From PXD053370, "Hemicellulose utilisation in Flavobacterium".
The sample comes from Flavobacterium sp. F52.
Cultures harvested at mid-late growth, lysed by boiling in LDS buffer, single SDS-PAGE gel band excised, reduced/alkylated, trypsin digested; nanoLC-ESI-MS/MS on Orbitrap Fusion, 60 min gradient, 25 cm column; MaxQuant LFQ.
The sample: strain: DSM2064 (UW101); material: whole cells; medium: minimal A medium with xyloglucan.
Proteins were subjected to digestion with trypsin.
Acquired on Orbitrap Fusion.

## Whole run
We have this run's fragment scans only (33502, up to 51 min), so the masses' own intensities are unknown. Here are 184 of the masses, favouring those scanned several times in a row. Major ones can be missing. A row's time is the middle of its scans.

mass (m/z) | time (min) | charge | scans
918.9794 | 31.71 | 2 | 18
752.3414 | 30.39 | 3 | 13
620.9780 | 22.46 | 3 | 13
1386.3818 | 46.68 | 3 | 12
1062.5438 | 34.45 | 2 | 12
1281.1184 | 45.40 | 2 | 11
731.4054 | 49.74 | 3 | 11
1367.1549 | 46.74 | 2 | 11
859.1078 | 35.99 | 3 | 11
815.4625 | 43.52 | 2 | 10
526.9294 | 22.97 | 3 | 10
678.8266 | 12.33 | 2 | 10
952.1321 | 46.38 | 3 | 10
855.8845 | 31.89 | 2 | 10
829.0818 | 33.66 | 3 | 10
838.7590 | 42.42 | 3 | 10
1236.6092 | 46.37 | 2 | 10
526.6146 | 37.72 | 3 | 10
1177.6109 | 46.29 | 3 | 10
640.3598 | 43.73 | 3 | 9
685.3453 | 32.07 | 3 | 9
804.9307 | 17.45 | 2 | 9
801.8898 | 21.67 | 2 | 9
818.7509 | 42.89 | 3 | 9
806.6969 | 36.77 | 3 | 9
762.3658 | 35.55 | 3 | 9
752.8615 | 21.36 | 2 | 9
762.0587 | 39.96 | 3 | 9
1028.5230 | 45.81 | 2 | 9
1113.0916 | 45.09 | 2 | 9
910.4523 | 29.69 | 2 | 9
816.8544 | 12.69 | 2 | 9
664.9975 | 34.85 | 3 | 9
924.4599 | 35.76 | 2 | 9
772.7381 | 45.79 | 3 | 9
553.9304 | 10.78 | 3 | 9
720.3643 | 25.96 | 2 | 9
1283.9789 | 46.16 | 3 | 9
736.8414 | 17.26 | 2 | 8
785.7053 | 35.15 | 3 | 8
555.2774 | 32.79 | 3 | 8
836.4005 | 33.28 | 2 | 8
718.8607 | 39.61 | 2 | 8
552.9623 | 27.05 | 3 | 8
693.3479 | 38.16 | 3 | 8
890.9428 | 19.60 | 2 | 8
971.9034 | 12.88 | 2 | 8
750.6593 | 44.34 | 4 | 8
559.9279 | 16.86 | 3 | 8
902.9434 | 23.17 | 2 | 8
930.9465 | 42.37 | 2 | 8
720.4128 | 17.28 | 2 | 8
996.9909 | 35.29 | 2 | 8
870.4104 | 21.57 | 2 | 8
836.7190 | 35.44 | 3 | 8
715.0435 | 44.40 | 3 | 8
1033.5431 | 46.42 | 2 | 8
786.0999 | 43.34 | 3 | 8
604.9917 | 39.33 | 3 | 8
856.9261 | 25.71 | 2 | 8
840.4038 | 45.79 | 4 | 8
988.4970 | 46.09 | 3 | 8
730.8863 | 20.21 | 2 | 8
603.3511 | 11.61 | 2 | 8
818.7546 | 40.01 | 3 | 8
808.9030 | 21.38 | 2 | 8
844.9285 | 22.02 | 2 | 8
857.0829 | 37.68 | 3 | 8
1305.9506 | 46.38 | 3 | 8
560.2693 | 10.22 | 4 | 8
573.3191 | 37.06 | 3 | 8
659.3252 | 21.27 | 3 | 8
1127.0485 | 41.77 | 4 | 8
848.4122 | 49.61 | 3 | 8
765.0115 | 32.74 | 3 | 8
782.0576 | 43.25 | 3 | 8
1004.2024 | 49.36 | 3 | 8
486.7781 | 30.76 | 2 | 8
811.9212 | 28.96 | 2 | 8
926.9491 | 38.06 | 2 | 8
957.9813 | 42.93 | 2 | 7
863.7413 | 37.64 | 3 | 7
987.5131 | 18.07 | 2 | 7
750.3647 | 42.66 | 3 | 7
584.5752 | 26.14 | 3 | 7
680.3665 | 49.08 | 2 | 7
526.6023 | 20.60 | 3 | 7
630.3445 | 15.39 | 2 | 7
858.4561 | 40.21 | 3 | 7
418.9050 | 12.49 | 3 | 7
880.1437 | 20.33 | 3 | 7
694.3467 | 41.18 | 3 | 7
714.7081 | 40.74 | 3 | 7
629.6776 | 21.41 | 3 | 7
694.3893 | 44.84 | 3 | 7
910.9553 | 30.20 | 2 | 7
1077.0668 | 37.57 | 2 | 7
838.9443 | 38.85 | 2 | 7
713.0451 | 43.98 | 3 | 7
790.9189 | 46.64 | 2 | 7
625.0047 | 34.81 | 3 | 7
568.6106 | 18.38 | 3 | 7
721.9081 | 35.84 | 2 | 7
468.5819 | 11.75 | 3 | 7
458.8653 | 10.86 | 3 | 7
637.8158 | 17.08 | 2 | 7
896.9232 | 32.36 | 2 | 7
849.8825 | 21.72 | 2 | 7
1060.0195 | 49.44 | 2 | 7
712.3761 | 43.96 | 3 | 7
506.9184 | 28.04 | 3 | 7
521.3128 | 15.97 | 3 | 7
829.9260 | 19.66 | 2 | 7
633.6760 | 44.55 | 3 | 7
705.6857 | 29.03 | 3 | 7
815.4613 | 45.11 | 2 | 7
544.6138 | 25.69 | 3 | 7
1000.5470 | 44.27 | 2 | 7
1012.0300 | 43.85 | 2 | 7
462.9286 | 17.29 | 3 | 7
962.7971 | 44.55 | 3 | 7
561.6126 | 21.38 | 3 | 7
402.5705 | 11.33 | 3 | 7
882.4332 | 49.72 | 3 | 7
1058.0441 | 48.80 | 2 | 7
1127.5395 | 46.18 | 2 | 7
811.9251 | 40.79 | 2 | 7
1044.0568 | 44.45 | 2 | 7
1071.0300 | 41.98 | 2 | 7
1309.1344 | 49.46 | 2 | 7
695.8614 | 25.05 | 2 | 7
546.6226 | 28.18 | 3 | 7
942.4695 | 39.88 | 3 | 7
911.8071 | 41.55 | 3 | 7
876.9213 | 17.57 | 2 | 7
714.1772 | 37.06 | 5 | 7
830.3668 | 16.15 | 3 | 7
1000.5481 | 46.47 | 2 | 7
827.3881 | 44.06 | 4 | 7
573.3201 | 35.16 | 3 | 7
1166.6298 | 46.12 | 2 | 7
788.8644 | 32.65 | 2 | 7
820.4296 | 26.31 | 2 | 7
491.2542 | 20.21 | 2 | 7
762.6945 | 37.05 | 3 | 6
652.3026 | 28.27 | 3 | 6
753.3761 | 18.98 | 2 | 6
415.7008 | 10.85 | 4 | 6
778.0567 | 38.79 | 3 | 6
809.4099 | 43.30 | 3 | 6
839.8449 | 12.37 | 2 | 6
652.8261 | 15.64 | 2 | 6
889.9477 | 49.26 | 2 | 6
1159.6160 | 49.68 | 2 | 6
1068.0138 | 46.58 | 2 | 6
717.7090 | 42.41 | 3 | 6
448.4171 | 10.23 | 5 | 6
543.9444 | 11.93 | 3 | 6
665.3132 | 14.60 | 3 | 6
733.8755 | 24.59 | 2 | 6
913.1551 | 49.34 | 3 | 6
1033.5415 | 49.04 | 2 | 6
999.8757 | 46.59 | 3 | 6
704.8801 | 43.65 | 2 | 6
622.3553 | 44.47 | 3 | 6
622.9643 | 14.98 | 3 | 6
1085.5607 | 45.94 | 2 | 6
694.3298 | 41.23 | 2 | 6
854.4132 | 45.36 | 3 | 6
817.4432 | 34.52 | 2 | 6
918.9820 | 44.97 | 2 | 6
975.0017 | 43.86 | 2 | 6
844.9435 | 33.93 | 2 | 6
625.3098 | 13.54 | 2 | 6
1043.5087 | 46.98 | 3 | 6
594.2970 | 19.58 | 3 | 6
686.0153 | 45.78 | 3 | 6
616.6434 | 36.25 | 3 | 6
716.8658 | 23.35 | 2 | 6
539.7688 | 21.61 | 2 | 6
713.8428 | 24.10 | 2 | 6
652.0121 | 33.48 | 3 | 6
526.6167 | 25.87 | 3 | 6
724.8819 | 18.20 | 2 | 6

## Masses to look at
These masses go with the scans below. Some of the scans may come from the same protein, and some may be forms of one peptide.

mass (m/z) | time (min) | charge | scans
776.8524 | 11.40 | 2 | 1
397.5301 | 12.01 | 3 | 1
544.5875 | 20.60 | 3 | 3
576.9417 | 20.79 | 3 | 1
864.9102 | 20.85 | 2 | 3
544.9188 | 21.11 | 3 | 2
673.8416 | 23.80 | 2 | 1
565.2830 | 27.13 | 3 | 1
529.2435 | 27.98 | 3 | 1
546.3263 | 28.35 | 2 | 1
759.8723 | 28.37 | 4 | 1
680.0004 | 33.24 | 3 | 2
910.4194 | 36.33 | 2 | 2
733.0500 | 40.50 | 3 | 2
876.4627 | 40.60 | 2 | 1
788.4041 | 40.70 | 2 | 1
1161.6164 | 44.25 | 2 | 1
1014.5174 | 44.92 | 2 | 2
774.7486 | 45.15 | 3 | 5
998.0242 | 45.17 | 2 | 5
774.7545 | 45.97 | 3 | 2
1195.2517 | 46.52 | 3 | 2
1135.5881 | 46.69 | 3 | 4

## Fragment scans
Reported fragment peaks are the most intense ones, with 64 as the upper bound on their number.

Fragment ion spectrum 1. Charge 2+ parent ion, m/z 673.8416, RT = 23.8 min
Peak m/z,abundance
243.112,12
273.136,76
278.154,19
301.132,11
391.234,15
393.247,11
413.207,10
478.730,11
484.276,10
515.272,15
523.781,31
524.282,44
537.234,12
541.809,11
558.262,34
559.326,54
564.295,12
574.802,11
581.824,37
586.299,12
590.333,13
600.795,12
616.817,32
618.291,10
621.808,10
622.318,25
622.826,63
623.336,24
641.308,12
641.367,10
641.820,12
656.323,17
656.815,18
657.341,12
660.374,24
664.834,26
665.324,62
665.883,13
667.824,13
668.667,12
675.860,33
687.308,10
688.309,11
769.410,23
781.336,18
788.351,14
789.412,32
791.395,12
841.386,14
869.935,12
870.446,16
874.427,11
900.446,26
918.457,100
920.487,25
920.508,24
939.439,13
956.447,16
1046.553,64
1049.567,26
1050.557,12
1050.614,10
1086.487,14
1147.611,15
Peak identities: 278.154 y2 +MK; 391.234 y3 +L; 559.326 y5 +PA; 660.374 y6 +T; 789.412 y7 +E; 918.457 y8 +E; 1046.553 y9 +K; 523.781 y9^2; 616.817 y10^2 +W; 301.132 b2 +NW; 558.262 b4 +KE; 687.308 b5 +E; 788.351 b6 +T; 956.447 b8 +PA; 478.730 b8^2; 600.795 b10^2 +LM; 900.446 y8-18; 515.272 y9-17^2; 939.439 b8-17; 273.136 a2; 664.834 precursor-18^2; 665.324 precursor-17^2
First choice: NWKEETPALMK 0.99

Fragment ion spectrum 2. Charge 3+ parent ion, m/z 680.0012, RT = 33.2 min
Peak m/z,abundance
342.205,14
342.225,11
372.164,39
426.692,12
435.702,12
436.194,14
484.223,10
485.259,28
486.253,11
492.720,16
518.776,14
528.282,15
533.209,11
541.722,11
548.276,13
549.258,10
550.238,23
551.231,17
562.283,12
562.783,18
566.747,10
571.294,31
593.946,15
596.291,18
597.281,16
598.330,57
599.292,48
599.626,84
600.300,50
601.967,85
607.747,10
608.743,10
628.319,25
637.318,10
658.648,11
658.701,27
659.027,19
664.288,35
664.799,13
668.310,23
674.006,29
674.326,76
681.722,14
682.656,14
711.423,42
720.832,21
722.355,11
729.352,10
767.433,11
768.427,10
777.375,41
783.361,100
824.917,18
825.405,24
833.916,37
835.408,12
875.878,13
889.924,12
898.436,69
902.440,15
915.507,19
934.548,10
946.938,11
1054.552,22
Peak identities: 571.294 y5; 783.361 y7 +PD; 435.702 y8^2 +S; 492.720 y9^2 +N; 550.238 y10^2 +D; 607.747 y11^2 +D; 664.288 y12^2 +I; 720.832 y13^2 +I; 777.375 y14^2 +L; 833.916 y15^2 +L; 902.440 y16^2 +H; 601.967 y16^3; 372.164 b3 +SFH; 485.259 b4 +L; 598.330 b5 +L; 711.423 b6 +I; 1054.552 b9 +IDD; 628.319 b11^2 +NS; 668.310 y6-18; 426.692 y8-18^2; 541.722 y10-17^2; 824.917 y15-18^2; 825.405 y15-17^2; 518.776 b9-18^2; 674.006 precursor-18^3; 674.326 precursor-17^3; 342.205 IID internal
First choice: SFHLLIIDDNSPDHTADK 0.99

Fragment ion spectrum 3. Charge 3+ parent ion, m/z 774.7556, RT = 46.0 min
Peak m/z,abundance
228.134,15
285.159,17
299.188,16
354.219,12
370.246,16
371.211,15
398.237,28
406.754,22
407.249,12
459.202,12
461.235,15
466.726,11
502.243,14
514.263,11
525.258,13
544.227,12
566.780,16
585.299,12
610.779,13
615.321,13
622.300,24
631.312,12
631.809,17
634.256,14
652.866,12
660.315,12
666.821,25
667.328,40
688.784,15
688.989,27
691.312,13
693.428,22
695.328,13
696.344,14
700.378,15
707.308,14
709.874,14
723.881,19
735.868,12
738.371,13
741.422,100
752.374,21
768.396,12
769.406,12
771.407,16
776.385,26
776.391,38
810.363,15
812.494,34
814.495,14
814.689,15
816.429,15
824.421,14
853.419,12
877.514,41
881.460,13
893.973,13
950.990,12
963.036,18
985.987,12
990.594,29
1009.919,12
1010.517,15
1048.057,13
Peak identities: 877.514 y9; 990.594 y10 +L; 585.299 b6; 466.726 b9^2 +FEA; 566.780 b11^2 +IS; 631.312 b12^2 +E; 666.821 b13^2 +A; 1010.517 b20^2; 514.263 b10-18^2; 622.300 b12-18^2; 631.809 b12^2 isotope; 667.328 b13^2 isotope
First choice: QKGAAEFEAISEALGGSLIFVGK 0.90

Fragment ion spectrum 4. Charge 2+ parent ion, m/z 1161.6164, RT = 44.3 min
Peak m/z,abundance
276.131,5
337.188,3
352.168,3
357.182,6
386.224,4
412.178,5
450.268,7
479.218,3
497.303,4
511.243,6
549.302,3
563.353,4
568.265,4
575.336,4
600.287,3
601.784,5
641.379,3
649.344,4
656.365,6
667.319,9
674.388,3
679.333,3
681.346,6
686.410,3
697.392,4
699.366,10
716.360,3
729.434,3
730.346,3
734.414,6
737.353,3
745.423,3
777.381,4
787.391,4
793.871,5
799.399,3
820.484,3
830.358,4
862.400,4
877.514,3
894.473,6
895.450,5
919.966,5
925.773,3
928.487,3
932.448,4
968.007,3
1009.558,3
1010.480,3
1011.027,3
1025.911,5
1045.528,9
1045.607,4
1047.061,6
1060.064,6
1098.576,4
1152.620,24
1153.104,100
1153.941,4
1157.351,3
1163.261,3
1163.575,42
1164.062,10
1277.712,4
Peak identities: 450.268 y4; 563.353 y5 +I; 820.484 y8 +GSL; 877.514 y9 +G; 1277.712 y13; 932.448 b9; 1045.528 b10 +I; 1060.064 b21^2; 568.265 b6-17; 928.487 b19-17^2; 1152.620 precursor-18^2; 1153.104 precursor-17^2
First choice: QKGAAEFEAISEALGGSLIFVGK 0.90

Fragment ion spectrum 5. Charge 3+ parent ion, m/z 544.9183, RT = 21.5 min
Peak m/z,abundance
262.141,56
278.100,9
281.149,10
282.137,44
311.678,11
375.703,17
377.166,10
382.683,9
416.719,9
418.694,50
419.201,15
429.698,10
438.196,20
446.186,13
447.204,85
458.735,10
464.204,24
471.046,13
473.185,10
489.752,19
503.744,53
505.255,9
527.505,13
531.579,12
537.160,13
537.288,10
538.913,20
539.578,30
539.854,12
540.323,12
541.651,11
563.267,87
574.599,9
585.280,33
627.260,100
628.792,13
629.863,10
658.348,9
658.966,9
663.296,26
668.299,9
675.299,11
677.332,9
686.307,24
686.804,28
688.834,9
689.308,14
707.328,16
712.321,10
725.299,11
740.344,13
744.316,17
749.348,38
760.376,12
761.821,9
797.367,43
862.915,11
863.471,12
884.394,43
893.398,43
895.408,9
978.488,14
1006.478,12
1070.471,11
Peak identities: 262.141 y2 +DK; 377.166 y3 +N(deam); 464.204 y4 +S; 627.260 y5 +Y; 740.344 y6 +I; 797.367 y7 +G; 884.394 y8 +S; 1070.471 y9 +W; 563.267 b5; 282.137 b5^2; 749.348 b6 +W; 418.694 b7^2 +S; 893.398 b8 +G; 447.204 b8^2; 1006.478 b9 +I; 503.744 b9^2; 585.280 b10^2 +Y; 628.792 b11^2 +S; 686.307 b12^2 +N(deam); 446.186 y4-18; 438.196 b8-18^2; 978.488 a9; 538.913 precursor-18^3; 686.804 b12^2 isotope
First choice: HRGPDWSGIYSN(deam)DK 0.99

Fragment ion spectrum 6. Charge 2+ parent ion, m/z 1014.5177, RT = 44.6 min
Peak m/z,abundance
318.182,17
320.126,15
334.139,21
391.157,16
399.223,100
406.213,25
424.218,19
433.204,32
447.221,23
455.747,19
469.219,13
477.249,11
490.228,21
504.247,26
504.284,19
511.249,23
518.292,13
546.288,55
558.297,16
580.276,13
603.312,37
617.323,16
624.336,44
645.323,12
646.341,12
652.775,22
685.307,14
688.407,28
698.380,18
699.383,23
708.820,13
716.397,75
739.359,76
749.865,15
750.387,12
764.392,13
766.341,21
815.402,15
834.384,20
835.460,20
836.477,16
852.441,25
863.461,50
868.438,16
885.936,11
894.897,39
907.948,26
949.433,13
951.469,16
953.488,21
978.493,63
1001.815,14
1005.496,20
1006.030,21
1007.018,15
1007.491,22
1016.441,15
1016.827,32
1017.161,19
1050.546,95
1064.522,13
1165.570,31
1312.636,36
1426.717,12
Peak identities: 424.218 y3 +NYK; 511.249 y4 +S; 624.336 y5 +L; 739.359 y6 +D; 852.441 y7 +L; 953.488 y8 +T; 1050.546 y9 +P; 1165.570 y10 +D; 1312.636 y11 +F; 815.402 y14^2 +FGL; 399.223 b4; 546.288 b5 +F; 603.312 b6 +G; 716.397 b7 +L; 863.461 b8 +F; 978.493 b9 +D; 698.380 b7-18; 518.292 a5; 1005.496 precursor-18^2; 318.182 FGL internal; 334.139 ADF internal; 391.157 ADFG internal; 433.204 VADF internal
First choice: LVADFGLFDPTLDLSNYK 0.99

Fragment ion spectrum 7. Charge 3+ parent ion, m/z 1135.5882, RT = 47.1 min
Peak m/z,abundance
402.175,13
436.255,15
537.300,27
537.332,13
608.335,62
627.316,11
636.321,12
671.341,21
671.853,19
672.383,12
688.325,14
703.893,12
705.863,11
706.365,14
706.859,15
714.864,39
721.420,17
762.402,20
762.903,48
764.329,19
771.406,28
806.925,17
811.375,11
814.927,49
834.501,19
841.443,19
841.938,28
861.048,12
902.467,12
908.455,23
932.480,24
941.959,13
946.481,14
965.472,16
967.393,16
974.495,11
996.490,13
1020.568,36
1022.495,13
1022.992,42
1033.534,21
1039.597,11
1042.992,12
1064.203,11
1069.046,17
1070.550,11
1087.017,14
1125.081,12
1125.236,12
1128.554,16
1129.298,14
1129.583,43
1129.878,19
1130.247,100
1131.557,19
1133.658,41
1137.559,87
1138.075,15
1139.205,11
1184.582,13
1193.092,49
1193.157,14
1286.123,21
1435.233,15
Peak identities: no assignments
First choice: unknown
Some peaks fit a peptide that may have been co-isolated: VVGSDSDKIQQIASISANNDEVIGELIATAFAK, 3+, precursor 1135.26. Ions: 436.255 y4; 537.300 y5; 721.420 y7; 1020.568 y10; 1133.658 y11

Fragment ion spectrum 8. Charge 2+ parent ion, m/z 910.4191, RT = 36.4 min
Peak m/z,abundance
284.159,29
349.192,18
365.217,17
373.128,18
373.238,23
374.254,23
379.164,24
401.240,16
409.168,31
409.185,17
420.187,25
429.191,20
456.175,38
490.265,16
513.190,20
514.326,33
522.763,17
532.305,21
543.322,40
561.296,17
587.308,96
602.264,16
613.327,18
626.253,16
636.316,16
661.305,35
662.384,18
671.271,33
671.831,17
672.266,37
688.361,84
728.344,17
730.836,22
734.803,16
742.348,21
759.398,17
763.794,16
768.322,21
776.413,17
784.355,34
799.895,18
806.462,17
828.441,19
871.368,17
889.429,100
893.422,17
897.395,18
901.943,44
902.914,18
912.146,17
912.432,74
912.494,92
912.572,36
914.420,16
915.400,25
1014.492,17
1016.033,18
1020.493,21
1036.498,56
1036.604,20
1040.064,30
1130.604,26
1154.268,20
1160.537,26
Peak identities: 889.429 y8; 1036.498 y9 +F; 379.164 b3 +TNY; 671.271 b5 +YE; 784.355 b6 +I
First choice: TNYYEIFPSSDENLK 0.90
Probably mixed in: ISTVIFDDELTPSQQK, 2+, precursor 910.96. Ions: 401.240 b4; 490.265 y4; 514.326 b5; 1020.493 b9

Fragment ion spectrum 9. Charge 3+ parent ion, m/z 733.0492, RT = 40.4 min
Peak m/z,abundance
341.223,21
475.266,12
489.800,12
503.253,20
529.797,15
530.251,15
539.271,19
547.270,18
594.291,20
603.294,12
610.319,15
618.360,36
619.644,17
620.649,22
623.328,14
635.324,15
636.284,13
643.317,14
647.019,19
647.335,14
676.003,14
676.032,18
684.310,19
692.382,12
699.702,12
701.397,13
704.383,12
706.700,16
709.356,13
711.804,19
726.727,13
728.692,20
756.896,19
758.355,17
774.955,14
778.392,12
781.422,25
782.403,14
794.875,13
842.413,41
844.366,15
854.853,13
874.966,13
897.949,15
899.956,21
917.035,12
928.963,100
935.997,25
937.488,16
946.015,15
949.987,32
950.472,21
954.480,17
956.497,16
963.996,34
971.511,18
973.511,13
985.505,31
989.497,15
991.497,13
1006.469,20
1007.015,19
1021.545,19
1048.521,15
Peak identities: 618.360 y5; 781.422 y6 +Y; 928.963 y15^2; 619.644 y15^3; 985.505 y16^2 +I
First choice: NIIPTFKEDQVMYPFVQK 0.60

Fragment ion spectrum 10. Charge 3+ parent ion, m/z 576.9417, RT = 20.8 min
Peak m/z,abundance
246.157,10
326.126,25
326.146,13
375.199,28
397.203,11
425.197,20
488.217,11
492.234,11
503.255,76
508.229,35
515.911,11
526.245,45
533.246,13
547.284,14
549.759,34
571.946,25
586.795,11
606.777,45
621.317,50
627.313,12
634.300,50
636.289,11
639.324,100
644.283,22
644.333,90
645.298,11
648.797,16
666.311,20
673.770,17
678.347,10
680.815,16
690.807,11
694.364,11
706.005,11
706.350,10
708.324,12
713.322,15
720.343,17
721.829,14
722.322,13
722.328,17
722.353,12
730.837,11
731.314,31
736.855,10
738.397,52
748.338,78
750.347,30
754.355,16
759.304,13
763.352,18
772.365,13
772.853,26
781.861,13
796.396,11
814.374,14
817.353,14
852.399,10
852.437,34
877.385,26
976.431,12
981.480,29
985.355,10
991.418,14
Peak identities: 246.157 y2 +AR; 375.199 y3 +E; 503.255 y4 +Q; 634.300 y5 +M; 748.338 y6 +N; 877.385 y7 +E; 991.418 y8 +N; 326.126 b3 +MGH; 425.197 b4 +V; 526.245 b5 +T; 639.324 b6 +I; 738.397 b7 +V; 852.437 b8 +N; 981.480 b9 +E; 731.314 y6-17; 508.229 b5-18; 621.317 b6-18; 397.203 a4
First choice: MGHVTIVNENMQEAR 0.99

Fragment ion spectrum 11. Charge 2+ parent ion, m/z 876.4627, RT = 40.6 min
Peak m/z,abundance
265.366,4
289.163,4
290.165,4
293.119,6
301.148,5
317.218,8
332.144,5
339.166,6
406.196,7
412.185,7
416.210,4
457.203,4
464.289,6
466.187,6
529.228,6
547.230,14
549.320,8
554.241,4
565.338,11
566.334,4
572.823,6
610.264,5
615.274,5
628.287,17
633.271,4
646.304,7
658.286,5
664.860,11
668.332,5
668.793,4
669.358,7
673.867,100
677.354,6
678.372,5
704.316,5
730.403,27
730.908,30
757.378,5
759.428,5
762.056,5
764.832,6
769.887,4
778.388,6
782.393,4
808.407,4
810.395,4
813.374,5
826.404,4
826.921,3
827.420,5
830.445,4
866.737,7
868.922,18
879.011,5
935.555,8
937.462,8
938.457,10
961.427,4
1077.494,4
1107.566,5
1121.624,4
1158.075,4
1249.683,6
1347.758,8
Peak identities: 317.218 y3 +GLK; 464.289 y4 +F; 565.338 y5 +T; 935.555 y9; 1249.683 y12 +EGQ; 673.867 y13^2 +P; 730.403 y14^2 +L; 406.196 b3 +EYL; 961.427 b9; 664.860 y13-18^2; 412.185 PEGQ internal; 730.908 y14^2 isotope
First choice: EYLPEGQSGIITFGLK 0.99

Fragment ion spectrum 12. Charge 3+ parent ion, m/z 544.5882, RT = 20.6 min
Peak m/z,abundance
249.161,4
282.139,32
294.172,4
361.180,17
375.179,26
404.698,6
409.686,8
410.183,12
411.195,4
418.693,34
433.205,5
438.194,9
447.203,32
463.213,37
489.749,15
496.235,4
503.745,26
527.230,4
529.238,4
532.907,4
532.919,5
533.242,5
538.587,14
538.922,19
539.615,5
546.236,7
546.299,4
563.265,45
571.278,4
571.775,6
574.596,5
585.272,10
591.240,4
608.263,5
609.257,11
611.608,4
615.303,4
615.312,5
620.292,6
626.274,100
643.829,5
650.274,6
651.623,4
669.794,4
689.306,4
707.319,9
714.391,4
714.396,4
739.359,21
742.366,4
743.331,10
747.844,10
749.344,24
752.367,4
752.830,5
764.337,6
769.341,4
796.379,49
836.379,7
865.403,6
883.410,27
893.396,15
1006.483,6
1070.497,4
Relative to scan 5, this peptide measures about 0.99 Da lighter. Recurring here: scan 5's b5^2, b6, b7^2, b8, b8^2, b9, b9^2 and b10^2. Moved by the same mass: that scan's y4 to 463.213, y5 to 626.274, y6 to 739.359, y7 to 796.379, y8 to 883.410.
Peak identities: 463.213 y4; 626.274 y5 +Y; 739.359 y6 +I; 796.379 y7 +G; 883.410 y8 +S; 669.794 y12^2; 747.844 y13^2 +R; 563.265 b5; 282.139 b5^2; 749.344 b6 +W; 375.179 b6^2; 836.379 b7 +S; 418.693 b7^2; 893.396 b8 +G; 447.203 b8^2; 1006.483 b9 +I; 503.745 b9^2; 585.272 b10^2 +Y; 743.331 b13^2 +SND; 608.263 y5-18; 609.257 y5-17; 361.180 y6-18^2; 865.403 y8-18; 433.205 y8-18^2; 546.236 b5-17; 409.686 b7-18^2; 410.183 b7-17^2; 438.194 b8-18^2; 538.587 precursor-18^3; 538.922 precursor-17^3
First choice: HRGPDWSGIYSNDK 0.99

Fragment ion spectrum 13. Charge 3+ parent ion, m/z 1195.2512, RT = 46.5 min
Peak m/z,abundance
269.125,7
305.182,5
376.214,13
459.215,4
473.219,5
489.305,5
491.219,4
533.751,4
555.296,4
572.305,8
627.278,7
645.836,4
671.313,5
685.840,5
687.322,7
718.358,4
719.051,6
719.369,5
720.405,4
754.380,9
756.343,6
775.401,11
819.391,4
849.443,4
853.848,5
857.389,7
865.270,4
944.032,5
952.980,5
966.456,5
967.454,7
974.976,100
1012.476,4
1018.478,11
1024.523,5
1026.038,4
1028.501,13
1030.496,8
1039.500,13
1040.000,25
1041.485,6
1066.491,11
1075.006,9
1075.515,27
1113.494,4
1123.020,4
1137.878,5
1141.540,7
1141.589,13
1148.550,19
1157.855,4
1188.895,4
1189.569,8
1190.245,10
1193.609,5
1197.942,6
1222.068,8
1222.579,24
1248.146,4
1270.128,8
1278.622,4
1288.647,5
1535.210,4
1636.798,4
Peak identities: 305.182 y3 +SAK; 376.214 y4 +A; 489.305 y5 +I; 1193.609 y11; 775.401 y14^2 +NIE; 974.976 y18^2; 1039.500 y19^2 +E; 1075.006 y20^2 +A; 1148.550 y21^2 +F; 1222.068 y22^2 +F; 1278.622 y23^2 +L; 459.215 b5; 572.305 b6 +L; 687.322 b7 +D; 1028.501 b10 +NNI; 1141.589 b11 +L; 1288.647 b12 +F; 966.456 y18-17^2; 1030.496 y19-18^2; 1066.491 y20-17^2; 1270.128 y23-17^2; 1189.569 precursor-17^3; 269.125 PGN internal; 473.219 NMNI internal; 1040.000 y19^2 isotope; 1222.579 y22^2 isotope
First choice: GVTNSLDNNILFFAEPGNMNIETNLDNFIASAK 0.90

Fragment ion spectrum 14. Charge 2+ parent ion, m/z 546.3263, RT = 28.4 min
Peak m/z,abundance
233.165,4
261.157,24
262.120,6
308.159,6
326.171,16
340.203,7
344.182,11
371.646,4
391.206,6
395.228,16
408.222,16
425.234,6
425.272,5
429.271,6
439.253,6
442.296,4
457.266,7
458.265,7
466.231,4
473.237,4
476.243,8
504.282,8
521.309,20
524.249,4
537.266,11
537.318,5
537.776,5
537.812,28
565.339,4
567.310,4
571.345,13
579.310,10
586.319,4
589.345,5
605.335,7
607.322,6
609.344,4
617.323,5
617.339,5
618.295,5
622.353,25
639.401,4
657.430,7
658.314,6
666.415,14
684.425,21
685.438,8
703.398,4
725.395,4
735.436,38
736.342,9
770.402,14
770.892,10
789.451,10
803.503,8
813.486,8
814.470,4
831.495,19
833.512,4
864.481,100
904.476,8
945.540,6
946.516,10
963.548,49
Peak identities: 261.157 y2 +NK; 408.222 y3 +F; 521.309 y4 +L; 622.353 y5 +T; 735.436 y6 +L; 864.481 y7 +E; 963.548 y8 +V; 571.345 b5; 684.425 b6 +L; 831.495 b7 +F; 945.540 b8 +N; 504.282 y4-17; 605.335 y5-17; 946.516 y8-17; 666.415 b6-18; 813.486 b7-18; 814.470 b7-17; 803.503 a7; 537.318 precursor-18^2; 537.812 precursor-17^2; 262.120 FN internal; 326.171 ELT-18 internal; 344.182 ELT internal; 457.266 ELTL internal
First choice: KVELTLFNK 0.99

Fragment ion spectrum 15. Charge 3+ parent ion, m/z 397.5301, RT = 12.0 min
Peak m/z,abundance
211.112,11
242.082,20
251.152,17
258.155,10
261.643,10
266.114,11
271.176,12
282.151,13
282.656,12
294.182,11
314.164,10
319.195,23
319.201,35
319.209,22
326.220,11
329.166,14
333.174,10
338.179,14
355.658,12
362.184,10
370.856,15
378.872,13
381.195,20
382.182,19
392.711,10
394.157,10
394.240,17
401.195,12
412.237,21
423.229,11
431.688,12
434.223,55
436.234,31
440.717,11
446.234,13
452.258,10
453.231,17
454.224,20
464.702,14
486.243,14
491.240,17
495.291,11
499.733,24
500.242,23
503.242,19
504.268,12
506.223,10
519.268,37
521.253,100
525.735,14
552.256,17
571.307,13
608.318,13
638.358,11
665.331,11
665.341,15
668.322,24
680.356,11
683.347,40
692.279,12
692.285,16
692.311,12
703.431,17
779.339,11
Peak identities: 319.195 y3 +TAK; 434.223 y4 +D; 521.253 y5 +S; 668.322 y6 +F; 251.152 b2 +IH; 338.179 b3 +S; 503.242 y5-18
First choice: IHSGQFSDTAK 0.99

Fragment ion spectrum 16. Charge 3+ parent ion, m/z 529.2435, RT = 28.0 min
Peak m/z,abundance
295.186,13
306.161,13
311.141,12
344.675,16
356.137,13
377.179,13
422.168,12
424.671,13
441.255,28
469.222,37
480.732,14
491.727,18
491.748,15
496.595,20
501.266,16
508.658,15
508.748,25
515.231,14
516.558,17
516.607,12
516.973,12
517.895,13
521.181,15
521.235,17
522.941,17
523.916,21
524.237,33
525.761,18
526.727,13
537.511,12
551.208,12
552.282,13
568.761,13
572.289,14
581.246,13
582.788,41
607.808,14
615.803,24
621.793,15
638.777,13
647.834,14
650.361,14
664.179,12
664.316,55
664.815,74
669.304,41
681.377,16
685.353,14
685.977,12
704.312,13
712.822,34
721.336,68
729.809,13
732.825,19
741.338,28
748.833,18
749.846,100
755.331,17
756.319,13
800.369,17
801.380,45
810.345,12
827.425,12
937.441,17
Peak identities: 441.255 y3 +FFK; 572.289 y4 +M; 800.369 y6 +NN; 937.441 y7 +H; 469.222 y7^2; 525.761 y8^2 +I; 582.788 y9^2 +N; 664.316 y10^2 +Y; 721.336 y11^2 +N; 749.846 y12^2 +G; 422.168 b4; 669.304 y5-17; 712.822 y11-17^2; 741.338 y12-17^2; 664.815 y10^2 isotope
First choice: SGNYNIHNNMFFK 0.99

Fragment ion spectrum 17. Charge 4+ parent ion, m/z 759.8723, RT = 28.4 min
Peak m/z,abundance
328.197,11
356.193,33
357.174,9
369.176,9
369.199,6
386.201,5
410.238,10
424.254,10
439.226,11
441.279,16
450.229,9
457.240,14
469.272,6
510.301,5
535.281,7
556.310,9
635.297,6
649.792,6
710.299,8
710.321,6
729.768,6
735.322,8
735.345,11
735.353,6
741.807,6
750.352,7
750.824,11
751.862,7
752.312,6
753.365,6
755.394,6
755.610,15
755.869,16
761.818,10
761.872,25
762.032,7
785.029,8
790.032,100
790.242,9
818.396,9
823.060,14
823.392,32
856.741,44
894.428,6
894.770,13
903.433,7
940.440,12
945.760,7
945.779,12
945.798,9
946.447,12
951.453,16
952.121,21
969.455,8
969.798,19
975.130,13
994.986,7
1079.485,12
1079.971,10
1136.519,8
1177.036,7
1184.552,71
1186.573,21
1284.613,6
Peak identities: 903.433 y8; 649.792 y11^2 +HEE; 940.440 y16^2; 1079.485 y18^2 +YD; 1184.552 y20^2 +PL; 790.032 y20^3; 823.060 y21^3 +V; 1284.613 y22^2 +T; 856.741 y22^3; 894.428 y23^3 +I; 951.453 y25^3 +GN; 975.130 y26^3 +A; 356.193 b4; 469.272 b5 +I; 439.226 y4-17; 328.197 a4; 441.279 a5; 755.610 precursor-17^4; 386.201 GNIT internal; 823.392 y21^3 isotope; 894.770 y23^3 isotope
First choice: IAGNITVPLYDDRPVNHEEGFNEAHTK 0.90

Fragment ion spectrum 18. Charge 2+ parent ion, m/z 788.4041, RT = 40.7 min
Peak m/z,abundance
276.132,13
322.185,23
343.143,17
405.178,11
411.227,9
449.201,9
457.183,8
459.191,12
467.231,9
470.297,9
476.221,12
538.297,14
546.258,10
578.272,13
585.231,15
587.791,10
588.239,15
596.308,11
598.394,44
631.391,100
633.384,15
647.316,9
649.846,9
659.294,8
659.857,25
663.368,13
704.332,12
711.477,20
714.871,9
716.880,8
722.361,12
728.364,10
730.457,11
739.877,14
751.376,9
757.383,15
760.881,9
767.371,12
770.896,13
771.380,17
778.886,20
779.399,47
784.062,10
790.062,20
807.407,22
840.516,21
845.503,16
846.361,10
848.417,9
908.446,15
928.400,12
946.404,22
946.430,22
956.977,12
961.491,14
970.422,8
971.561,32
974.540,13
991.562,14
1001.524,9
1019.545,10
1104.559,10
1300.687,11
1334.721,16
Peak identities: 598.394 y6; 711.477 y7 +L; 840.516 y8 +E; 971.561 y9 +M; 1300.687 y12 +EAE; 714.871 y13^2 +Q; 276.132 b2 +FQ; 405.178 b3 +E; 476.221 b4 +A; 459.191 b4-17; 588.239 b5-17; 779.399 precursor-18^2
First choice: FQEAEMELPIALGK 0.99

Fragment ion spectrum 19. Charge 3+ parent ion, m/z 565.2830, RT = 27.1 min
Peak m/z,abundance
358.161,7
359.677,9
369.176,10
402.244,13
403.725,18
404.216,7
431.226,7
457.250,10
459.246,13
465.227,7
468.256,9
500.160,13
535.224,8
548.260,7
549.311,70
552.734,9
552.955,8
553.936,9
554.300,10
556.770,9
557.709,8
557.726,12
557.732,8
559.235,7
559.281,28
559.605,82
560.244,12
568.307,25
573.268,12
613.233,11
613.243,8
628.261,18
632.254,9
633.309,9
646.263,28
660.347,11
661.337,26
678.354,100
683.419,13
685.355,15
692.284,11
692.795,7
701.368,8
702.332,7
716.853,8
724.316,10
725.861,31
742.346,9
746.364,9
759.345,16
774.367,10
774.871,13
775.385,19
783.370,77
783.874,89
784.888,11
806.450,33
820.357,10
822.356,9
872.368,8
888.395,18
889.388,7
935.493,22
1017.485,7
Peak identities: 402.244 y3 +NLR; 549.311 y4 +F; 678.354 y5 +E; 806.450 y6 +K; 403.725 y6^2; 935.493 y7 +E; 468.256 y7^2; 568.307 y9^2 +SL; 661.337 y11^2 +GE; 725.861 y12^2 +E; 783.370 y13^2 +D; 559.235 b5; 646.263 b6 +S; 759.345 b7 +L; 888.395 b8 +E; 573.268 b10^2 +KE; 660.347 y5-18; 459.246 y7-18^2; 716.853 y12-18^2; 774.367 y13-18^2; 628.261 b6-18; 559.281 precursor-18^3; 559.605 precursor-17^3; 774.871 y13-18^2 isotope; 783.874 y13^2 isotope
First choice: KDEGESLEKEFNLR 0.99

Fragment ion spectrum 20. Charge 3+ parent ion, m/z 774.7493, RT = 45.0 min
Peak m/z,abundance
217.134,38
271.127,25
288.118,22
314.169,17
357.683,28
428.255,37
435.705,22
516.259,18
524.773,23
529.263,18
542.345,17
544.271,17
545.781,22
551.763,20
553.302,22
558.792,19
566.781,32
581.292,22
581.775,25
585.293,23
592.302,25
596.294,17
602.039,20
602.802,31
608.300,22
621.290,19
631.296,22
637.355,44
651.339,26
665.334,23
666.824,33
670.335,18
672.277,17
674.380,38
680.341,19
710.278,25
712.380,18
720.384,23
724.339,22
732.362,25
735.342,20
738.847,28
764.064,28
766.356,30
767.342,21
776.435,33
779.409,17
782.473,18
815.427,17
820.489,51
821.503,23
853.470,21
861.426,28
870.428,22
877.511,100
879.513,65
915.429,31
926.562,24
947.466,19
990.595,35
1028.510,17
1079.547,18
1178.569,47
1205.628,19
Same precursor as scan 3. Shared peaks include scan 3's b6, b11^2, b12^2, b13^2, y9 and y10.
Peak identities: 820.489 y8; 877.511 y9 +G; 990.595 y10 +L; 585.293 b6; 732.362 b7 +F; 566.781 b11^2; 631.296 b12^2 +E; 666.824 b13^2 +A; 357.683 b7-18^2; 915.429 b9-17; 1028.510 b10-17; 1079.547 b22-18^2; 288.118 SEA internal; 314.169 EAI internal
First choice: QKGAAEFEAISEALGGSLIFVGK 0.90

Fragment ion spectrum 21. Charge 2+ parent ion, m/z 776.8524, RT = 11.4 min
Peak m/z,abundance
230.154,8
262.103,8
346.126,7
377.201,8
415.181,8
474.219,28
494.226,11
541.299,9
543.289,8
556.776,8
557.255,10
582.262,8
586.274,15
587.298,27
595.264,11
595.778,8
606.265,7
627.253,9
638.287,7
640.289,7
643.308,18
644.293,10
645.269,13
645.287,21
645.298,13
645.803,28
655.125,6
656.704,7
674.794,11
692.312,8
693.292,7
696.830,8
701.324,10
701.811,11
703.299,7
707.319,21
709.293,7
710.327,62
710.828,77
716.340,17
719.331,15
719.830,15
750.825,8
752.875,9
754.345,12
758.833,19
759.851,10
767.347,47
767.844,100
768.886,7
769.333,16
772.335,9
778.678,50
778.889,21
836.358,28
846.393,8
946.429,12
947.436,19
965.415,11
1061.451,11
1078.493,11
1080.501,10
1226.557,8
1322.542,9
Peak identities: 262.103 y2 +EN; 606.265 y5 +KDT; 707.319 y6 +T; 836.358 y7 +E; 965.415 y8 +E; 1078.493 y9 +L; 1322.542 y11 +ED; 230.154 b2 +KT; 474.219 b4 +ED; 587.298 b5 +L; 716.340 b6 +E; 946.429 b8 +ET; 645.803 b11^2 +KDT; 710.327 b12^2 +E; 346.126 y3-17; 1061.451 y9-17; 703.299 y12-18^2; 586.274 b10-18^2; 701.324 b12-18^2; 701.811 b12-17^2; 767.347 precursor-18^2; 767.844 precursor-17^2; 710.828 b12^2 isotope; 947.436 b8 isotope
First choice: KTEDLEETKDTEN with an M+1 precursor 0.90

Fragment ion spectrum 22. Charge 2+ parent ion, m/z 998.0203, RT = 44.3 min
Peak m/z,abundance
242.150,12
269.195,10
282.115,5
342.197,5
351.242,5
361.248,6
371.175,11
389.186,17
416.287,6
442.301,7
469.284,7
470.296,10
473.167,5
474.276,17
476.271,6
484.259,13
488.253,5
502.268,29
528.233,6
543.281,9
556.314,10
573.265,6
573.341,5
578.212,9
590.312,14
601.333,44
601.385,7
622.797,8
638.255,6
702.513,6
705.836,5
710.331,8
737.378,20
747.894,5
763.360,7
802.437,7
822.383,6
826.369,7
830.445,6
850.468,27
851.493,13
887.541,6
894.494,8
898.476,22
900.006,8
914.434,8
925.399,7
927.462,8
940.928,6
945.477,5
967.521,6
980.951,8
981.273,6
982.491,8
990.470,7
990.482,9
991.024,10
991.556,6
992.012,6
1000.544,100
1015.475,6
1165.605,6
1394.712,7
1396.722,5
Peak identities: 361.248 y3 +TIK; 476.271 y4 +D; 590.312 y5 +N; 737.378 y6 +F; 850.468 y7 +L; 1165.605 y10 +DSI; 1394.712 y12 +TQ; 389.186 b4; 502.268 b5 +L; 601.333 b6 +V; 830.445 b8 +TQ; 945.477 b9 +D; 371.175 b4-18; 484.259 b5-18; 927.462 b9-18; 1015.475 b10-17; 474.276 a5; 573.341 a6
First choice: SLMGLVTQDSILFNDTIK 0.99

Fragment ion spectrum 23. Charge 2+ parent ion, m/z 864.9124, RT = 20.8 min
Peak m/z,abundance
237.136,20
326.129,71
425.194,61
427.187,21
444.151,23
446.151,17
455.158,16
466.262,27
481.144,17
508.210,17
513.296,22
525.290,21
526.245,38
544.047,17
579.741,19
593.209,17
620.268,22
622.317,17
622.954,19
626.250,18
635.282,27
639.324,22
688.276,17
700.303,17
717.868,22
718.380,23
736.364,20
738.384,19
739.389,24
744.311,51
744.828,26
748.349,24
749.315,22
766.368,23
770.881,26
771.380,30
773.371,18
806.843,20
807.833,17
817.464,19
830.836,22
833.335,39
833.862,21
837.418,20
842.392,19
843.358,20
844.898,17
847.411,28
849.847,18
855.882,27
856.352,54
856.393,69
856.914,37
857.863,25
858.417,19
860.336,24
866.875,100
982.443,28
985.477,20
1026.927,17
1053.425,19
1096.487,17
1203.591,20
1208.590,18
The same neutral mass as scan 10, at another charge and at about the same time. Shared peaks include scan 10's b3, b4, b5, b6, b7 and y6.
Peak identities: 748.349 y6; 1203.591 y10; 770.881 y13^2 +HVT; 326.129 b3 +MGH; 425.194 b4 +V; 526.245 b5 +T; 639.324 b6 +I; 738.384 b7 +V; 856.393 precursor-17^2; 771.380 y13^2 isotope
First choice: MGHVTIVNENMQEAR 0.99

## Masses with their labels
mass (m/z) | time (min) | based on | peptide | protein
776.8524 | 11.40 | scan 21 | KTEDLEETKDTEN with an M+1 precursor | -
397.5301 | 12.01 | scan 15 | IHSGQFSDTAK | -
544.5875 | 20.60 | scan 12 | HRGPDWSGIYSNDK | -
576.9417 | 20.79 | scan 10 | MGHVTIVNENMQEAR | -
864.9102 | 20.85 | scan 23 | MGHVTIVNENMQEAR | -
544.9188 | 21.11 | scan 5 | HRGPDWSGIYSN(deam)DK | -
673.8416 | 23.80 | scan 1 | NWKEETPALMK | -
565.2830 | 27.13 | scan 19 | KDEGESLEKEFNLR | -
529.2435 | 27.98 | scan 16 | SGNYNIHNNMFFK | -
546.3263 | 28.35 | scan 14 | KVELTLFNK | DNA segregation ATPase FtsK/SpoIIIE, S-DNA-T family (A0ABY0LNP1)
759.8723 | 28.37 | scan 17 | IAGNITVPLYDDRPVNHEEGFNEAHTK | -
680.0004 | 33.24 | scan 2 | SFHLLIIDDNSPDHTADK | -
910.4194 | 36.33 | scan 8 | TNYYEIFPSSDENLK | -
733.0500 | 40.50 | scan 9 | NIIPTFKEDQVMYPFVQK (uncertain) | -
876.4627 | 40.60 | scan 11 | EYLPEGQSGIITFGLK | O-acetylhomoserine/O-acetylserine sulfhydrylase (A0A444W3F8)
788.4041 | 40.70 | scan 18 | FQEAEMELPIALGK | DNA segregation ATPase FtsK/SpoIIIE, S-DNA-T family (A0ABY0LNP1)
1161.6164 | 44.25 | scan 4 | QKGAAEFEAISEALGGSLIFVGK | -
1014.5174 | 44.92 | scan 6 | LVADFGLFDPTLDLSNYK | DNA segregation ATPase FtsK/SpoIIIE, S-DNA-T family (A0ABY0LNP1)
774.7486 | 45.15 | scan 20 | QKGAAEFEAISEALGGSLIFVGK | -
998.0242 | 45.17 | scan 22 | SLMGLVTQDSILFNDTIK | Multidrug export ATP-binding/permease protein (A0AAC9D2B6)
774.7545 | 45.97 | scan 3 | QKGAAEFEAISEALGGSLIFVGK | -
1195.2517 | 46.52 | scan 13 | GVTNSLDNNILFFAEPGNMNIETNLDNFIASAK | -
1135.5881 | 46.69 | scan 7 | unassigned | -

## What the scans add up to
- Scans 6, 14 and 18: 3 peptides of DNA segregation ATPase FtsK/SpoIIIE, S-DNA-T family (SAMN02927916_1805, A0ABY0LNP1, Flavobacterium anhuiense). These scans cover residues 313-330, 448-461 and 517-525 of its 819 residues.